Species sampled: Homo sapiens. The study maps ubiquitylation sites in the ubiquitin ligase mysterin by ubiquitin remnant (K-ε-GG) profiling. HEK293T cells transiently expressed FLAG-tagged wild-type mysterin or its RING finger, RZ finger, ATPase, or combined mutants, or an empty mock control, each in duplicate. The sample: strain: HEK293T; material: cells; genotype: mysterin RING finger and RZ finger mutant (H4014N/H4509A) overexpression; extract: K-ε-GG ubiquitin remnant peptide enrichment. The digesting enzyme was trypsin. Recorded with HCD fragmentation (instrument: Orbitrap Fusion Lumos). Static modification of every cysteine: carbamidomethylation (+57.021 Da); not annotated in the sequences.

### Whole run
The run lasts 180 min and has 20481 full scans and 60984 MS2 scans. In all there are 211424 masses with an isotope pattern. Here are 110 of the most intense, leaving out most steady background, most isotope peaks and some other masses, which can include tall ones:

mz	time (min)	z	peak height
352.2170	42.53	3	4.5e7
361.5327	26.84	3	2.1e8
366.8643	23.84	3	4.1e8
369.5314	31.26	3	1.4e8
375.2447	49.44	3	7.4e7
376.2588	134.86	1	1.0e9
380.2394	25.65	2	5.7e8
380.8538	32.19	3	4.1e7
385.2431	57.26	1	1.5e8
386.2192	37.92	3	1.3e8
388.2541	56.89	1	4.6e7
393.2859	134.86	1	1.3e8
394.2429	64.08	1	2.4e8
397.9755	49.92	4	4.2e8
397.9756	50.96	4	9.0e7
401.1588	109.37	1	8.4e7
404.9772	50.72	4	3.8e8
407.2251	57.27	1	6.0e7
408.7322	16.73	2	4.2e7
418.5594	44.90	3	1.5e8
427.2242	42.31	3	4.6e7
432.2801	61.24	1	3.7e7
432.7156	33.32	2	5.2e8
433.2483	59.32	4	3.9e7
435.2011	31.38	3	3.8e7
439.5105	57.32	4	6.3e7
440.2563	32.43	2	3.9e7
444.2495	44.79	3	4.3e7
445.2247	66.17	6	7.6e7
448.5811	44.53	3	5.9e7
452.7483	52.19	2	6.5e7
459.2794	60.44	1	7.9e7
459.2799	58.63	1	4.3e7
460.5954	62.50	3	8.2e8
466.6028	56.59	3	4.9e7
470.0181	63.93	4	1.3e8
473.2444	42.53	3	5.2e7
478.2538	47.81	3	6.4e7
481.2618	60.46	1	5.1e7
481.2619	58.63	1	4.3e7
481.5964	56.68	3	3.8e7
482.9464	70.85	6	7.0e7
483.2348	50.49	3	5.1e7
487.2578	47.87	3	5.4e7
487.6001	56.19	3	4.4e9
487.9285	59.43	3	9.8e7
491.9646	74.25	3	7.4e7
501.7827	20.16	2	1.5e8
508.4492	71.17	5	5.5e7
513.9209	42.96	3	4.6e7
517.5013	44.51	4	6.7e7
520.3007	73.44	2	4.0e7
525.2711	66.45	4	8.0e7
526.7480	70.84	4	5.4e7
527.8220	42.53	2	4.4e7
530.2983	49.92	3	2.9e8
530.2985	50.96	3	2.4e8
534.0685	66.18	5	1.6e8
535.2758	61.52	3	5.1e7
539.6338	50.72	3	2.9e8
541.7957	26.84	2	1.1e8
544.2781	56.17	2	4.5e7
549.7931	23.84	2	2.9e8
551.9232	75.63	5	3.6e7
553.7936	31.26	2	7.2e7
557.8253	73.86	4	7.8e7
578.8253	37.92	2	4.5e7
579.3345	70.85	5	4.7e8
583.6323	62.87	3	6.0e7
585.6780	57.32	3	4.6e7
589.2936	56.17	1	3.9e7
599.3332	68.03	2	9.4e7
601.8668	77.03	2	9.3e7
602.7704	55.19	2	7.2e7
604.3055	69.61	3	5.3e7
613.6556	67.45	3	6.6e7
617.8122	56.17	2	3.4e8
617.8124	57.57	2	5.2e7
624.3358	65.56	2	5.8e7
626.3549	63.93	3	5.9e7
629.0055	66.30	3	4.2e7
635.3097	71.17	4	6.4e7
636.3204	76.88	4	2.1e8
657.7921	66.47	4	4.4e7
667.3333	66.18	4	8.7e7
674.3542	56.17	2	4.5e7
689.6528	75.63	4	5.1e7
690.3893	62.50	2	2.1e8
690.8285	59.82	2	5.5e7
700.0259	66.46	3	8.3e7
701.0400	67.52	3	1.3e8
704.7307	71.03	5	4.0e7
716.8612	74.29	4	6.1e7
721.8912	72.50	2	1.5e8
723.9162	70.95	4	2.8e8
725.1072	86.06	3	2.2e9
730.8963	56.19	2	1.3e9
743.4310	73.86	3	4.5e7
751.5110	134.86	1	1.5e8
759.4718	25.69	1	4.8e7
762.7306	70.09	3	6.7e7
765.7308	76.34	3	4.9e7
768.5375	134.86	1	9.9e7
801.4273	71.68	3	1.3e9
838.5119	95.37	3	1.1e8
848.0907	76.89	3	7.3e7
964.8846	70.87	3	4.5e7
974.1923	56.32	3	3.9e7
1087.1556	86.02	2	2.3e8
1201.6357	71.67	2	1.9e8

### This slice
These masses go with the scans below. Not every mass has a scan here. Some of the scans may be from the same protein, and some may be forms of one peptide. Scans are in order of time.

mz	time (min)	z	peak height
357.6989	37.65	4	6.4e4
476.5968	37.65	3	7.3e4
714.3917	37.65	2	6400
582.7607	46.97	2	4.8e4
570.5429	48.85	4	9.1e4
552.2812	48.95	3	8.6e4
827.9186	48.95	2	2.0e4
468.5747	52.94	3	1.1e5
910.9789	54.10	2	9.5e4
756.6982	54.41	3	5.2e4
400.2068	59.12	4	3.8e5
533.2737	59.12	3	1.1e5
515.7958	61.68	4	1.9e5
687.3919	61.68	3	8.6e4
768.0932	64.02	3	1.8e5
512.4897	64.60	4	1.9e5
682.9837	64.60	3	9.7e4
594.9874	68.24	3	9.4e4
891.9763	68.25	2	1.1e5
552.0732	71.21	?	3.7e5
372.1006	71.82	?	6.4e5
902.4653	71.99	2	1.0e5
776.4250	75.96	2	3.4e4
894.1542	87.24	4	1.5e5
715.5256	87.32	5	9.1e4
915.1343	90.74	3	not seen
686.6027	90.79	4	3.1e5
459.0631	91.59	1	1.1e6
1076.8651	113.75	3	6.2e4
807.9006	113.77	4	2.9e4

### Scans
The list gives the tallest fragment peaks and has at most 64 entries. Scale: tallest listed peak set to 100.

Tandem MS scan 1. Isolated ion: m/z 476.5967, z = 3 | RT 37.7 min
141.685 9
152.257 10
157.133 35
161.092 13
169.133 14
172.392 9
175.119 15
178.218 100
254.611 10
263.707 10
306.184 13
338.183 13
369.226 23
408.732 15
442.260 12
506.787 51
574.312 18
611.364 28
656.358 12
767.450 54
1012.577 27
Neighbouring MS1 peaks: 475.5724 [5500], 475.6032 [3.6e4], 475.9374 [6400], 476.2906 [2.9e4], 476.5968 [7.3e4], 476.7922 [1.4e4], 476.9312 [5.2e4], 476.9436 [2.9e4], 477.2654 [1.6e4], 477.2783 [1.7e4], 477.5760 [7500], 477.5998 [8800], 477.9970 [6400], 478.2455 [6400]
Top hit: TSQVPVK[GG]HVYR
P(correct): 0.99
Source protein: BTB/POZ domain-containing protein KCTD5 (KCTD5, Q9NXV2)
Assignments:
* 161.092 = a2
* 175.119 = y1
* 338.183 = y2
* 408.732 = y5 2+
* 506.787 = y7 2+
* 574.312 = y4
* 1012.577 = y7

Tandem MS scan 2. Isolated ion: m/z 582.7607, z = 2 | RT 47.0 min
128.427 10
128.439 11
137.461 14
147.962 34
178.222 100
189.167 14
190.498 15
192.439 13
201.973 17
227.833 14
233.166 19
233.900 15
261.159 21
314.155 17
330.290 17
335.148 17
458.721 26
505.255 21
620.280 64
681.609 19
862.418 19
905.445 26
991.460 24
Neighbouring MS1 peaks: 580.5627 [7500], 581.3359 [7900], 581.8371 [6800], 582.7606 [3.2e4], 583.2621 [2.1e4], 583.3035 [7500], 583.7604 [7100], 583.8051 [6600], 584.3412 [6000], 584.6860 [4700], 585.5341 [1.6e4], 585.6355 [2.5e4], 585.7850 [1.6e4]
Top hit: [Acetyl]-MEK[GG]DGLCR
P(correct): 0.99
Source protein: Cyclin-dependent kinase 6 (CDK6, Q00534)
Assignments:
* 335.148 = y2
* 505.255 = y4
* 620.280 = y5
* 862.418 = y6
* 991.460 = y7

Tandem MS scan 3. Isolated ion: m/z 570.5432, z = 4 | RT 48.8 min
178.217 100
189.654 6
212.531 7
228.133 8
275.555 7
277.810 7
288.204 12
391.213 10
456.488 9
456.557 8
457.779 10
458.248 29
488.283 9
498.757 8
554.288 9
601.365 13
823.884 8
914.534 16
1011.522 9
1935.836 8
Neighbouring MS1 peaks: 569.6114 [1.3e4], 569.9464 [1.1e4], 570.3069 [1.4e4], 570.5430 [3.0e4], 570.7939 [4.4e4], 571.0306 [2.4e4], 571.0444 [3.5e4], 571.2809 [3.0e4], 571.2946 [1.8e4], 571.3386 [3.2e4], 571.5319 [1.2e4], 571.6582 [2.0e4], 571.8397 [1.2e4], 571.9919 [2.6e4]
Top hit: VQVPNCDEIFYAGTGNLLLR
P(correct): 0.60
Source protein: Coatomer subunit alpha (COPA, P53621), if the peptide is right
Assignments:
* 228.133 = b2
* 288.204 = y2
* 457.779 = y9 2+
* 914.534 = y9

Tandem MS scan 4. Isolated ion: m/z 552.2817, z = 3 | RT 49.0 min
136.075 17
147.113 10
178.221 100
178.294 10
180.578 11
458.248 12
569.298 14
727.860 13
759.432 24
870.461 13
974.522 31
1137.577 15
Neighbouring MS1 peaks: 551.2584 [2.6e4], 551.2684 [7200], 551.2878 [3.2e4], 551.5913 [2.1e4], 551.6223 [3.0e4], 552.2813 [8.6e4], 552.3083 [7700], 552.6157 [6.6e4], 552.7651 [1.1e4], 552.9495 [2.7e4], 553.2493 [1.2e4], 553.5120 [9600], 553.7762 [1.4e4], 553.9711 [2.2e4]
Top hit: LSSETYSQAK[GG]DLAK
P(correct): 0.90
Source protein: RNA cytosine C(5)-methyltransferase NSUN2 (NSUN2, Q08J23)
Assignments:
* 136.075 = imm. Y
* 147.113 = y1
* 569.298 = y9 2+
* 727.860 = y12 2+
* 759.432 = y6
* 870.461 = y7-NH3
* 974.522 = y8
* 1137.577 = y9

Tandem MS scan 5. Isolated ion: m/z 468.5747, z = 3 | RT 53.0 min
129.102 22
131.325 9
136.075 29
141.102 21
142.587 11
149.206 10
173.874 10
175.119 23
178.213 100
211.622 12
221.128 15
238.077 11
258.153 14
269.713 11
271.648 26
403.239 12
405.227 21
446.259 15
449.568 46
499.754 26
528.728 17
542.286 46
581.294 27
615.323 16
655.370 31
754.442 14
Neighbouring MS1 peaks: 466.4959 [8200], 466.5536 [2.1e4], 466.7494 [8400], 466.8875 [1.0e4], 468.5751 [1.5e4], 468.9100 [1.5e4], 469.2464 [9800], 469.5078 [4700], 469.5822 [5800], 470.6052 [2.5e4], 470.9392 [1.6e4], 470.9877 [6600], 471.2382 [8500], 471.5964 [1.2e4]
Top hit: K[GG]YDEVLHMVR
P(correct): 0.99
Source protein: Coatomer subunit alpha (COPA, P53621)
Assignments:
* 136.075 = imm. Y
* 175.119 = y1
* 271.648 = y4 2+
* 405.227 = y3
* 499.754 = y8 2+
* 542.286 = y4
* 581.294 = y9 2+
* 655.370 = y5
* 754.442 = y6

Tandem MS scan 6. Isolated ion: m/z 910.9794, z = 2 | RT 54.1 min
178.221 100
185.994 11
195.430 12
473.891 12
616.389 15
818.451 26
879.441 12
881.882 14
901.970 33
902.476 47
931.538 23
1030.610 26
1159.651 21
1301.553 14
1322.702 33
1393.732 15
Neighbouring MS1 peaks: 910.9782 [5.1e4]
Top hit: QVAEAYEVLSDAKK[GG]R
P(correct): 0.50
Not ruled out: QVAEAYEVLSDAK[GG]KR (0.50)
The peaks do not settle the modification site.
Source protein: DnaJ homolog subfamily B member 6 (DNAJB6, O75190) (or a close relative)
Assignments under the best match:
* 616.389 = y4
* 818.451 = y6
* 901.970 = precursor-H2O 2+
* 902.476 = precursor-NH3 2+
* 931.538 = y7
* 1030.610 = y8
* 1159.651 = y9
* 1322.702 = y10
* 1393.732 = y11

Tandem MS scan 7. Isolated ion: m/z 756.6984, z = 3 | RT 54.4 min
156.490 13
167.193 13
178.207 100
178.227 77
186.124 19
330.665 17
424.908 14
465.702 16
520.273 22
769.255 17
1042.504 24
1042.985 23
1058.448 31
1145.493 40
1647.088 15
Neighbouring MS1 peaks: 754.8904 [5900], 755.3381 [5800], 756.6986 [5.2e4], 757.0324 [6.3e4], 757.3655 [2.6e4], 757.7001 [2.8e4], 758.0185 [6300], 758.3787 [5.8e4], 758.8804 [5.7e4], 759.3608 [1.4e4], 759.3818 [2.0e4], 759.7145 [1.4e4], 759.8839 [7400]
Top hit: GKPVEK[GG]CPLSGACYSPEFK
P(correct): 0.75
Not ruled out: GK[GG]PVEKCPLSGACYSPEFK (0.15)
The peaks do not settle the modification site.
Source protein: Coatomer subunit alpha (COPA, P53621)
Assignments under the best match:
* 186.124 = b2
* 465.702 = y7 2+
* 520.273 = y4
* 1058.448 = y9
* 1145.493 = y10

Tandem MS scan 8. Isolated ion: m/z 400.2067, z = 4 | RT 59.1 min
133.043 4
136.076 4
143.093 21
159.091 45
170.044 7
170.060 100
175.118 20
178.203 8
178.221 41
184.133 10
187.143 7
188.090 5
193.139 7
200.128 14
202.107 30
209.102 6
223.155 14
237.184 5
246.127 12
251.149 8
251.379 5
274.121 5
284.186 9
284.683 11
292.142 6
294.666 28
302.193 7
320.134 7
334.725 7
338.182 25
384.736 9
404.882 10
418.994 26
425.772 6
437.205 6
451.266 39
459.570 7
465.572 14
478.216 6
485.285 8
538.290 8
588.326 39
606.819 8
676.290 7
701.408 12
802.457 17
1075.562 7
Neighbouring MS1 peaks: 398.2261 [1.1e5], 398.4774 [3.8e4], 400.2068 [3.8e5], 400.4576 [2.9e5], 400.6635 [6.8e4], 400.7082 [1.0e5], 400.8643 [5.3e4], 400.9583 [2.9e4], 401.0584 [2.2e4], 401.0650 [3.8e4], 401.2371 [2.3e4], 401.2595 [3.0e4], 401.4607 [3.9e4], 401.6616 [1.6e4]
Top hit: WQAHCLTLHIYR
P(correct): 0.99
Source protein: E3 ubiquitin-protein ligase UBR4 (UBR4, Q5T4S7)
Assignments:
* 133.043 = imm. C(cam)
* 136.076 = imm. Y
* 159.091 = imm. W
* 175.118 = y1
* 294.666 = y4 2+
* 338.182 = y2
* 404.882 = y9 3+
* 451.266 = y3
* 538.290 = y8 2+
* 588.326 = y4
* 606.819 = y9 2+
* 701.408 = y5
* 802.457 = y6
* 1075.562 = y8

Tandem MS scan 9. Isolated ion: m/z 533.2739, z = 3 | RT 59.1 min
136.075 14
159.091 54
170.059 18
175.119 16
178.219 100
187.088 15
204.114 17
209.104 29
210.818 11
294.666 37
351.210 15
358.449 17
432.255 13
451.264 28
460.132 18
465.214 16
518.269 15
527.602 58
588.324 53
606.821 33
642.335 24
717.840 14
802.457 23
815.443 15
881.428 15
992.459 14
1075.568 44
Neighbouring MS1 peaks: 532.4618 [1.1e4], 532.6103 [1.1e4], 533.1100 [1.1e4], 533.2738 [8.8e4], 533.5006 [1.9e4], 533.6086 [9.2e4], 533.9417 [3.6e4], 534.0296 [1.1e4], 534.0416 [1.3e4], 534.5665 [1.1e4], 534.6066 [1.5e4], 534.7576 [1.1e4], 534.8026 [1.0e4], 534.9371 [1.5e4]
The same neutral mass as scan 8, in a different charge state and at about the same time. Shared peaks include scan 8's y1, y3, y4, y4 2+, y6, y8 and y9 2+.
Top hit: WQAHCLTLHIYR
P(correct): 0.99
Source protein: E3 ubiquitin-protein ligase UBR4 (UBR4, Q5T4S7)
Assignments:
* 136.075 = imm. Y
* 159.091 = imm. W
* 175.119 = y1
* 209.104 = internal AH
* 294.666 = y4 2+
* 351.210 = y5 2+
* 451.264 = y3
* 527.602 = precursor-NH3 3+
* 588.324 = y4
* 606.821 = y9 2+
* 642.335 = y10 2+
* 802.457 = y6
* 1075.568 = y8

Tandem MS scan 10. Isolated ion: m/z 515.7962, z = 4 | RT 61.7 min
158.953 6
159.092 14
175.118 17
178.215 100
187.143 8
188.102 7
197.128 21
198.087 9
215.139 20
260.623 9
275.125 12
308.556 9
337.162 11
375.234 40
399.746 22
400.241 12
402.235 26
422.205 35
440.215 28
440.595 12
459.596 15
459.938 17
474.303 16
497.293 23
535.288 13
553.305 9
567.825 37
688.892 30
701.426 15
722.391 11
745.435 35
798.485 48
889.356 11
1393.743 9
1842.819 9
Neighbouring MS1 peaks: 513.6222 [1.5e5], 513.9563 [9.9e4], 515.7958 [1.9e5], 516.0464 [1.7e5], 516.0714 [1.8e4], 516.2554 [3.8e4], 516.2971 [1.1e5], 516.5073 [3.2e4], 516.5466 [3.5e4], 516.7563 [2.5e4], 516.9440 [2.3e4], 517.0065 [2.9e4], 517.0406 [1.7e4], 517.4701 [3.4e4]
Top hit: EINTILK[GG]AQHPNIVTVR
P(correct): 0.99
Source protein: Cyclin-dependent kinase 11A (CDK11A, Q9UQ88) (or a close relative)
Assignments:
* 175.118 = y1
* 215.139 = a2
* 337.162 = internal AQH
* 375.234 = y3
* 399.746 = y7 2+
* 440.215 = b4-H2O
* 459.596 = y11 3+
* 474.303 = y4
* 497.293 = y12 3+
* 553.305 = b5-H2O
* 567.825 = y10 2+
* 688.892 = y11 2+
* 701.426 = y6
* 745.435 = y12 2+
* 798.485 = y7

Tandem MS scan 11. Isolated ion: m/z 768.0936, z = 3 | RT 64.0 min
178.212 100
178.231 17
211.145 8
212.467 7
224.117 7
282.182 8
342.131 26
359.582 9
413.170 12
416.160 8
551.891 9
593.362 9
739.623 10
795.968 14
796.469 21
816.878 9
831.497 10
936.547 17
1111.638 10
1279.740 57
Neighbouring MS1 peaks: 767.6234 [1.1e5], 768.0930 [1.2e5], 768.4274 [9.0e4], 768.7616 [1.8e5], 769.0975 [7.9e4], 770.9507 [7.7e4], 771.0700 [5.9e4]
Top hit: [Acetyl]-SETAPLAPTIPAPAEKTPVK[GG]K
P(correct): 0.60
Not ruled out: [Acetyl]-SETAPLAPTIPAPAEK[GG]TPVKK (0.30)
The peaks do not settle the modification site.
Source protein: Histone H1.3 (H1-3, P16402)
Assignments under the best match:
* 282.182 = internal APL
* 342.131 = b3-H2O
* 413.170 = b4-H2O
* 795.968 = y14 2+
* 796.469 = y14 2+ iso1
* 831.497 = y15 2+
* 936.547 = y17 2+
* 1111.638 = y9
* 1279.740 = y11

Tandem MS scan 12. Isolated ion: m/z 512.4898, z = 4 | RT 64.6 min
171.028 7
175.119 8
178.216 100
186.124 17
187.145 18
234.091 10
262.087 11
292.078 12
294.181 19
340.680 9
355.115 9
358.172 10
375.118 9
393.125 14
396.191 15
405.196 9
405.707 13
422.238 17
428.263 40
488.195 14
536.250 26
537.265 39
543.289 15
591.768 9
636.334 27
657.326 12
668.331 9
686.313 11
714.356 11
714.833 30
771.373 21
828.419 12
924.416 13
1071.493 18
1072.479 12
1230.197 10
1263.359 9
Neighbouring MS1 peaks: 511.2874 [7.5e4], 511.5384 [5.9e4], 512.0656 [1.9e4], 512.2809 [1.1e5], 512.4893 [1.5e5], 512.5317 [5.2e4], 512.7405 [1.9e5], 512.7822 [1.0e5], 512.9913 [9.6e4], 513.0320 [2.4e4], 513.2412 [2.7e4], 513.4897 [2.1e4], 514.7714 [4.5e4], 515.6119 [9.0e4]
Top hit: MCTLIDK[GG]FDEHDGPVR
P(correct): 0.99
Source protein: Coatomer subunit alpha (COPA, P53621)
Assignments:
* 175.119 = y1
* 186.124 = y3 2+
* 234.091 = internal CT-CO
* 262.087 = internal CT
* 292.078 = b2
* 340.680 = y6 2+
* 358.172 = internal DK[GG]
* 375.118 = b3-H2O
* 393.125 = b3
* 396.191 = y7-H2O 2+
* 405.196 = y7 2+
* 428.263 = y4
* 488.195 = b4-H2O
* 536.250 = y9 2+
* 543.289 = y5
* 657.326 = y10 2+
* 714.833 = y11 2+
* 771.373 = y12 2+
* 924.416 = y8
* 1071.493 = y9

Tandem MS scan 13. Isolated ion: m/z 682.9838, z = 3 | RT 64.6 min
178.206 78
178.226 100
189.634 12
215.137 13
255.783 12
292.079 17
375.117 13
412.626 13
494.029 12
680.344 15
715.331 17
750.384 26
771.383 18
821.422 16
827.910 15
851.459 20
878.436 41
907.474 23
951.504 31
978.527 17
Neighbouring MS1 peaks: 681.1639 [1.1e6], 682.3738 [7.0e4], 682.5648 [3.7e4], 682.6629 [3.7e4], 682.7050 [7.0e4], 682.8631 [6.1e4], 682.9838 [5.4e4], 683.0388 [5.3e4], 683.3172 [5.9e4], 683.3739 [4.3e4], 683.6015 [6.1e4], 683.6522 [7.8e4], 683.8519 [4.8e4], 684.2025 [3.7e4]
Top hit: MCTLIDK[GG]FDEHDGPVR
P(correct): 0.90
Source protein: Coatomer subunit alpha (COPA, P53621)
Assignments:
* 292.079 = b2
* 375.117 = b3-H2O
* 680.344 = y6
* 771.383 = y12 2+
* 827.910 = y13 2+
* 878.436 = y14 2+

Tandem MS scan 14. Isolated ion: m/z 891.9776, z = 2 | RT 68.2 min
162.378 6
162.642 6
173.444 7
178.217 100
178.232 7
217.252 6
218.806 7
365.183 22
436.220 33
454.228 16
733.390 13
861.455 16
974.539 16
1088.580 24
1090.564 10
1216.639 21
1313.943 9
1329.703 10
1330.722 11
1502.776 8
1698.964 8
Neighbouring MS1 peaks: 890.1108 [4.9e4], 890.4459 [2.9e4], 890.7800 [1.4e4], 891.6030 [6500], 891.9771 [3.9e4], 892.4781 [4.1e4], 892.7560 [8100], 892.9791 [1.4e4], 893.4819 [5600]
Top hit: [Gln->pyro-Glu]-QVATALQNLQTK[GG]TNR
P(correct): 0.90
Source protein: Vinculin (VCL, P18206)
Assignments:
* 365.183 = b4-H2O
* 436.220 = b5-H2O
* 454.228 = b5
* 733.390 = y5
* 861.455 = y6
* 974.539 = y7
* 1088.580 = y8
* 1216.639 = y9

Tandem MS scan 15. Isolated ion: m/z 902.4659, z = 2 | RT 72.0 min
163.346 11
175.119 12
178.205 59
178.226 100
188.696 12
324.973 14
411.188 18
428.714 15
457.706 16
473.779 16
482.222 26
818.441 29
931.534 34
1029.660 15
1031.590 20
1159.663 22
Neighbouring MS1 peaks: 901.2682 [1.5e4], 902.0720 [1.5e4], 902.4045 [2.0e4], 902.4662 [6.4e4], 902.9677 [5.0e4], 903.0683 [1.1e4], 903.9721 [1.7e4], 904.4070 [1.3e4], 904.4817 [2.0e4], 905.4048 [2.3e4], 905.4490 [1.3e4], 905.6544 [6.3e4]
Top hit: [Gln->pyro-Glu]-QVAEAYEVLSDAKK[GG]R
P(correct): 0.45
Not ruled out: [Gln->pyro-Glu]-QVAEAYEVLSDAK[GG]KR (0.45)
The peaks do not settle the modification site.
Source protein: DnaJ homolog subfamily B member 6 (DNAJB6, O75190) (or a close relative)
Assignments under the best match:
* 175.119 = y1
* 411.188 = b4
* 482.222 = b5
* 818.441 = y6
* 931.534 = y7
* 1159.663 = y9

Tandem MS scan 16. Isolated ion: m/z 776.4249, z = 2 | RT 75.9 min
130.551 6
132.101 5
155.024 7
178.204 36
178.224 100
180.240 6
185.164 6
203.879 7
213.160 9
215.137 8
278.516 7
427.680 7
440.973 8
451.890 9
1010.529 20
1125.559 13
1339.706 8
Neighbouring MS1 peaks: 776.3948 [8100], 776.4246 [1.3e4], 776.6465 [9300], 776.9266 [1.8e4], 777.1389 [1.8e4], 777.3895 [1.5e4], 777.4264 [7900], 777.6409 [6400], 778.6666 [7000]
Top hit: VLTIDPTEFK[GG]FK
P(correct): 0.80
Not ruled out: VLTIDPTEFKFK[GG] (0.10)
The peaks do not settle the modification site.
Source protein: Coatomer subunit alpha (COPA, P53621)
Assignments under the best match:
* 185.164 = a2
* 213.160 = b2
* 1010.529 = y7
* 1125.559 = y8
* 1339.706 = y10

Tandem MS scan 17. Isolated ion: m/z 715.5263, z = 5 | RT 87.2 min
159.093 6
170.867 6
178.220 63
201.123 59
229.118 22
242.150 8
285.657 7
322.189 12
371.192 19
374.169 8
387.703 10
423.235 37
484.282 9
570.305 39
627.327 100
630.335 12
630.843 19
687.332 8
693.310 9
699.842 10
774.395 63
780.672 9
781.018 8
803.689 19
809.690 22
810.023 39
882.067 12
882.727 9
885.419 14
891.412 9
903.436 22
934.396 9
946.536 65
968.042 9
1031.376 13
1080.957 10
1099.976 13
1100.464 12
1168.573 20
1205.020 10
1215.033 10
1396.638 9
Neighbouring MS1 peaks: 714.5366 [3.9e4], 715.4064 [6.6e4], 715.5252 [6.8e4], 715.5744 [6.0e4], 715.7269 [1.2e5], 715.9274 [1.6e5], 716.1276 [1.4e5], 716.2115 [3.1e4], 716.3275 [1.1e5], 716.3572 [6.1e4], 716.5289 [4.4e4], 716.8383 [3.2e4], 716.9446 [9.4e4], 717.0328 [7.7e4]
Top hit: DIYDK[GG]YGKEGLN[Deamidated]GGGGGGSHFDSPFEFGFTFR
P(correct): 0.85
Source protein: DnaJ homolog subfamily B member 6 (DNAJB6, O75190)
Assignments:
* 201.123 = a2
* 229.118 = b2
* 285.657 = y4 2+
* 322.189 = y2
* 374.169 = b3-H2O
* 387.703 = y6 2+
* 423.235 = y3
* 570.305 = y4
* 627.327 = y5
* 693.310 = b20 3+
* 774.395 = y6
* 780.672 = b22 3+
* 809.690 = b23 3+
* 810.023 = b23 3+ iso1
* 885.419 = y7-H2O
* 903.436 = y7
* 1080.957 = y21-NH3 2+
* 1205.020 = b23-H2O 2+

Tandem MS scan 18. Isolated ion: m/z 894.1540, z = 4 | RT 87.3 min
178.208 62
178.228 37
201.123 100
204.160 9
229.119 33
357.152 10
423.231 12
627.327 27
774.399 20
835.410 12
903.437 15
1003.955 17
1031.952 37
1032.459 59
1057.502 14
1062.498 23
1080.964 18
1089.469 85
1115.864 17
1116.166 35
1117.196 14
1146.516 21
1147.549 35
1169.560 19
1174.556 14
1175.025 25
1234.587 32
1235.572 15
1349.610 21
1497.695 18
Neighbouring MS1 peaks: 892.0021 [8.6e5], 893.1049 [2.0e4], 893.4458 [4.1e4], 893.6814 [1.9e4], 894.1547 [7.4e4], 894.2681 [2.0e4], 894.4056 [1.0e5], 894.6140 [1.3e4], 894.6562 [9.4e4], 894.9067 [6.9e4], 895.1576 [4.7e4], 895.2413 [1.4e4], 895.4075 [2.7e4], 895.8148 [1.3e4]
The same neutral mass as scan 17, at another charge and at about the same time. Recurring here: scan 17's b2, y3, y5, y6 and y7.
Top hit: DIYDK[GG]YGKEGLN[Deamidated]GGGGGGSHFDSPFEFGFTFR
P(correct): 0.90
Source protein: DnaJ homolog subfamily B member 6 (DNAJB6, O75190)
Assignments:
* 201.123 = a2
* 229.119 = b2
* 423.231 = y3
* 627.327 = y5
* 774.399 = y6
* 903.437 = y7
* 1031.952 = y20 2+
* 1032.459 = y20 2+ iso1
* 1080.964 = y21-NH3 2+
* 1089.469 = y21 2+
* 1147.549 = y9
* 1234.587 = y10
* 1349.610 = y11

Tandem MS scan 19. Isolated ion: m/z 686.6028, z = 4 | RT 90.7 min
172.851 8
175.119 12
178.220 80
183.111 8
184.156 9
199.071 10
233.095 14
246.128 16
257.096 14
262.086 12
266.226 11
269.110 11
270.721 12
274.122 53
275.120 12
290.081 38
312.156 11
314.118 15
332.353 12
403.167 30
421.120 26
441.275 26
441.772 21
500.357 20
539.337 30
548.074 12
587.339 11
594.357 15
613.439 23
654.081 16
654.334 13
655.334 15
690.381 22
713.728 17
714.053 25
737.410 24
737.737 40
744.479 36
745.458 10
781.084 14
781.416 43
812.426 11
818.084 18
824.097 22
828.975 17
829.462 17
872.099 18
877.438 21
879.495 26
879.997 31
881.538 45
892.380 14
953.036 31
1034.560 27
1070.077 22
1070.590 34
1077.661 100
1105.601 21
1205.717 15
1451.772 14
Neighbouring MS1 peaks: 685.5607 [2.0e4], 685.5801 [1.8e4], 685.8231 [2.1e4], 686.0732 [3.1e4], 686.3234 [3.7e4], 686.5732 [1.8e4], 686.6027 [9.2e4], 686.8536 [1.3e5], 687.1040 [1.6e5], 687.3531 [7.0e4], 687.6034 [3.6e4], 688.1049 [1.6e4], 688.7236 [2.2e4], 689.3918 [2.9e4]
Top hit: ICEMAAYFTHSNLQPVHMILVLR
P(correct): 0.99
Source protein: Coatomer subunit alpha (COPA, P53621)
Assignments:
* 175.119 = y1
* 246.128 = a2
* 262.086 = internal CE-CO
* 274.122 = b2
* 290.081 = internal CE
* 403.167 = b3
* 421.120 = internal CEM
* 441.275 = y7 2+
* 500.357 = y4
* 539.337 = y9 2+
* 613.439 = y5
* 713.728 = y18 3+
* 737.410 = y19 3+
* 744.479 = y6
* 781.084 = y20 3+
* 824.097 = y21 3+
* 828.975 = y14 2+
* 877.438 = y22 3+
* 879.495 = y15 2+
* 879.997 = y15 2+ iso1
* 881.538 = y7
* 953.036 = y16 2+
* 1034.560 = y17 2+
* 1070.077 = y18 2+
* 1077.661 = y9
* 1105.601 = y19 2+
* 1205.717 = y10

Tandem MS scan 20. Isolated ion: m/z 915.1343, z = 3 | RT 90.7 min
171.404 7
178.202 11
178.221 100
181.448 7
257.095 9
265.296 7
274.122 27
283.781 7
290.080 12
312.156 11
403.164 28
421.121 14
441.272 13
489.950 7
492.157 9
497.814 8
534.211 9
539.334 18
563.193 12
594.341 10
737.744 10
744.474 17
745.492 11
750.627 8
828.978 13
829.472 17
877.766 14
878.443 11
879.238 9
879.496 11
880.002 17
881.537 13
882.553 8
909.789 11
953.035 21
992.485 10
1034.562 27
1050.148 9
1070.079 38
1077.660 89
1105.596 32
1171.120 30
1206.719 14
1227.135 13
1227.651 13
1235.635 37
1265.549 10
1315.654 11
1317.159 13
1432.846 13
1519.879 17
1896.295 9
The same neutral mass as scan 19, at another charge and at about the same time. The peaks in common include scan 19's y9, y9 2+, y14 2+, y15 2+, y16 2+, y17 2+, y18 2+ and y19 2+.
Top hit: ICEMAAYFTHSNLQPVHMILVLR
P(correct): 0.99
Source protein: Coatomer subunit alpha (COPA, P53621)
Assignments:
* 274.122 = b2
* 290.080 = internal CE
* 403.164 = b3
* 421.121 = internal CEM
* 441.272 = y7 2+
* 492.157 = internal CEMA
* 539.334 = y9 2+
* 744.474 = y6
* 828.978 = y14 2+
* 829.472 = y14 2+ iso1
* 879.496 = y15 2+
* 880.002 = y15 2+ iso1
* 881.537 = y7
* 953.035 = y16 2+
* 1034.562 = y17 2+
* 1070.079 = y18 2+
* 1077.660 = y9
* 1105.596 = y19 2+
* 1171.120 = y20 2+
* 1227.135 = y21-NH3 2+
* 1235.635 = y21 2+
* 1315.654 = y22 2+
* 1432.846 = y12
* 1519.879 = y13

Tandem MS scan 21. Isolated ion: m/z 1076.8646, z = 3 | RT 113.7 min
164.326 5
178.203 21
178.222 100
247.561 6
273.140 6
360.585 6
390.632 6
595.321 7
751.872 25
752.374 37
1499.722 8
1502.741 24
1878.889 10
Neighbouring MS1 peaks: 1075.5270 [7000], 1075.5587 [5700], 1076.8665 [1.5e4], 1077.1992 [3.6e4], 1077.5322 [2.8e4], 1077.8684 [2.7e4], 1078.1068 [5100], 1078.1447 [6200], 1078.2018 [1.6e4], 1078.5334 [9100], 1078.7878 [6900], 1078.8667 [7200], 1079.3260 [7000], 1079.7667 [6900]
Top hit: DLTKM[Oxidation]GM[Oxidation]IQLQNPSHPTGLLCK[GG]ANQMR
P(correct): 0.55
Source protein: Zinc finger and BTB domain-containing protein 16 (ZBTB16, Q05516), if the peptide is right
Assignments:
* 751.872 = b13 2+
* 752.374 = b13 2+ iso1
* 1502.741 = b13

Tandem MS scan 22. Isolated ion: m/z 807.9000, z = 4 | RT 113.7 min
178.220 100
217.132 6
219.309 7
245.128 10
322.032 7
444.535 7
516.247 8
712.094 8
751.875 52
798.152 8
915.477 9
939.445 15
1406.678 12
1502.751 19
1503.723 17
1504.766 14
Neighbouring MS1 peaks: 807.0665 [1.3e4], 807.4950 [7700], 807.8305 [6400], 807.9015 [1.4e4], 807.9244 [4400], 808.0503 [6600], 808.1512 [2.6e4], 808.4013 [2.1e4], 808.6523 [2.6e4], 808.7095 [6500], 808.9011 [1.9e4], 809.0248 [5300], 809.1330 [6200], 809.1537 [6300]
Top hit: DLTKM[Oxidation]GM[Oxidation]IQLQNPSHPTGLLCK[GG]ANQMR
P(correct): 0.55
Source protein: Zinc finger and BTB domain-containing protein 16 (ZBTB16, Q05516), if the peptide is right
Assignments:
* 751.875 = b13 2+
* 1502.751 = b13

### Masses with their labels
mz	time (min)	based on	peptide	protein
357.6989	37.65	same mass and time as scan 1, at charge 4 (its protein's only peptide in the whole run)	TSQVPVK[GG]HVYR	KCTD5 (rests on one peptide)
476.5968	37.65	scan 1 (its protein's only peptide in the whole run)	TSQVPVK[GG]HVYR	KCTD5 (rests on one peptide)
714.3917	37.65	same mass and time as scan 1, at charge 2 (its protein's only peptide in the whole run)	TSQVPVK[GG]HVYR	KCTD5 (rests on one peptide)
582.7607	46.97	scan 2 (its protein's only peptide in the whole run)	[Acetyl]-MEK[GG]DGLCR	CDK6 (rests on one peptide)
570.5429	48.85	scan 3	VQVPNCDEIFYAGTGNLLLR (uncertain)	COPA, if the peptide is right
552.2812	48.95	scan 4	LSSETYSQAK[GG]DLAK	NSUN2
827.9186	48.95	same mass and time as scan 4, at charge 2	LSSETYSQAK[GG]DLAK	NSUN2
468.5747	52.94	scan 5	K[GG]YDEVLHMVR	COPA
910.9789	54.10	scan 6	QVAEAYEVLSDAKK[GG]R (site uncertain)	DNAJB6 (or a close relative)
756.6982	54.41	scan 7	GKPVEK[GG]CPLSGACYSPEFK (site uncertain)	COPA
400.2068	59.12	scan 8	WQAHCLTLHIYR	UBR4
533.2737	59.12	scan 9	WQAHCLTLHIYR	UBR4
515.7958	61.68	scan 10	EINTILK[GG]AQHPNIVTVR	CDK11A (or a close relative)
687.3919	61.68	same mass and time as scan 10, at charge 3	EINTILK[GG]AQHPNIVTVR	CDK11A (or a close relative)
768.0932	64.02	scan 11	[Acetyl]-SETAPLAPTIPAPAEKTPVK[GG]K (site uncertain)	H1-3
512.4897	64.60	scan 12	MCTLIDK[GG]FDEHDGPVR	COPA
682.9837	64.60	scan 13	MCTLIDK[GG]FDEHDGPVR	COPA
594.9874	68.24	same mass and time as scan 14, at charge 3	[Gln->pyro-Glu]-QVATALQNLQTK[GG]TNR	VCL
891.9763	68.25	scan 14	[Gln->pyro-Glu]-QVATALQNLQTK[GG]TNR	VCL
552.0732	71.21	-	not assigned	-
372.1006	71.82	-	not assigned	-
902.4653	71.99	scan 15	[Gln->pyro-Glu]-QVAEAYEVLSDAKK[GG]R (site uncertain)	DNAJB6 (or a close relative)
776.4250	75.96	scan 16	VLTIDPTEFK[GG]FK (site uncertain)	COPA
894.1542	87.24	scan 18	DIYDK[GG]YGKEGLN[Deamidated]GGGGGGSHFDSPFEFGFTFR	DNAJB6
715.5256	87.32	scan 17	DIYDK[GG]YGKEGLN[Deamidated]GGGGGGSHFDSPFEFGFTFR	DNAJB6
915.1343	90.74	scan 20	ICEMAAYFTHSNLQPVHMILVLR	COPA
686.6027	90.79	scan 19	ICEMAAYFTHSNLQPVHMILVLR	COPA
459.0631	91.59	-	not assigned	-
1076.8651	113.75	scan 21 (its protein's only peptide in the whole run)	DLTKM[Oxidation]GM[Oxidation]IQLQNPSHPTGLLCK[GG]ANQMR (uncertain)	ZBTB16, if the peptide is right (rests on one peptide)
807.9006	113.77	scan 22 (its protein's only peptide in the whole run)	DLTKM[Oxidation]GM[Oxidation]IQLQNPSHPTGLLCK[GG]ANQMR (uncertain)	ZBTB16, if the peptide is right (rests on one peptide)

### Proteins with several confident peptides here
- Scans 5, 7, 12, 13, 16, 19 and 20: 5 peptides of Coatomer subunit alpha (COPA, P53621). These scans cover residues 40-55, 589-600, 607-616, 1084-1106 and 1179-1197 of its 1224 residues. Scan 3 may belong here too.
- Scans 6, 15, 17 and 18: 2 peptides of DnaJ homolog subfamily B member 6 (DNAJB6, O75190). These scans cover residues 48-94 of its 326 residues. 1 of the peptides could also come from a close relative.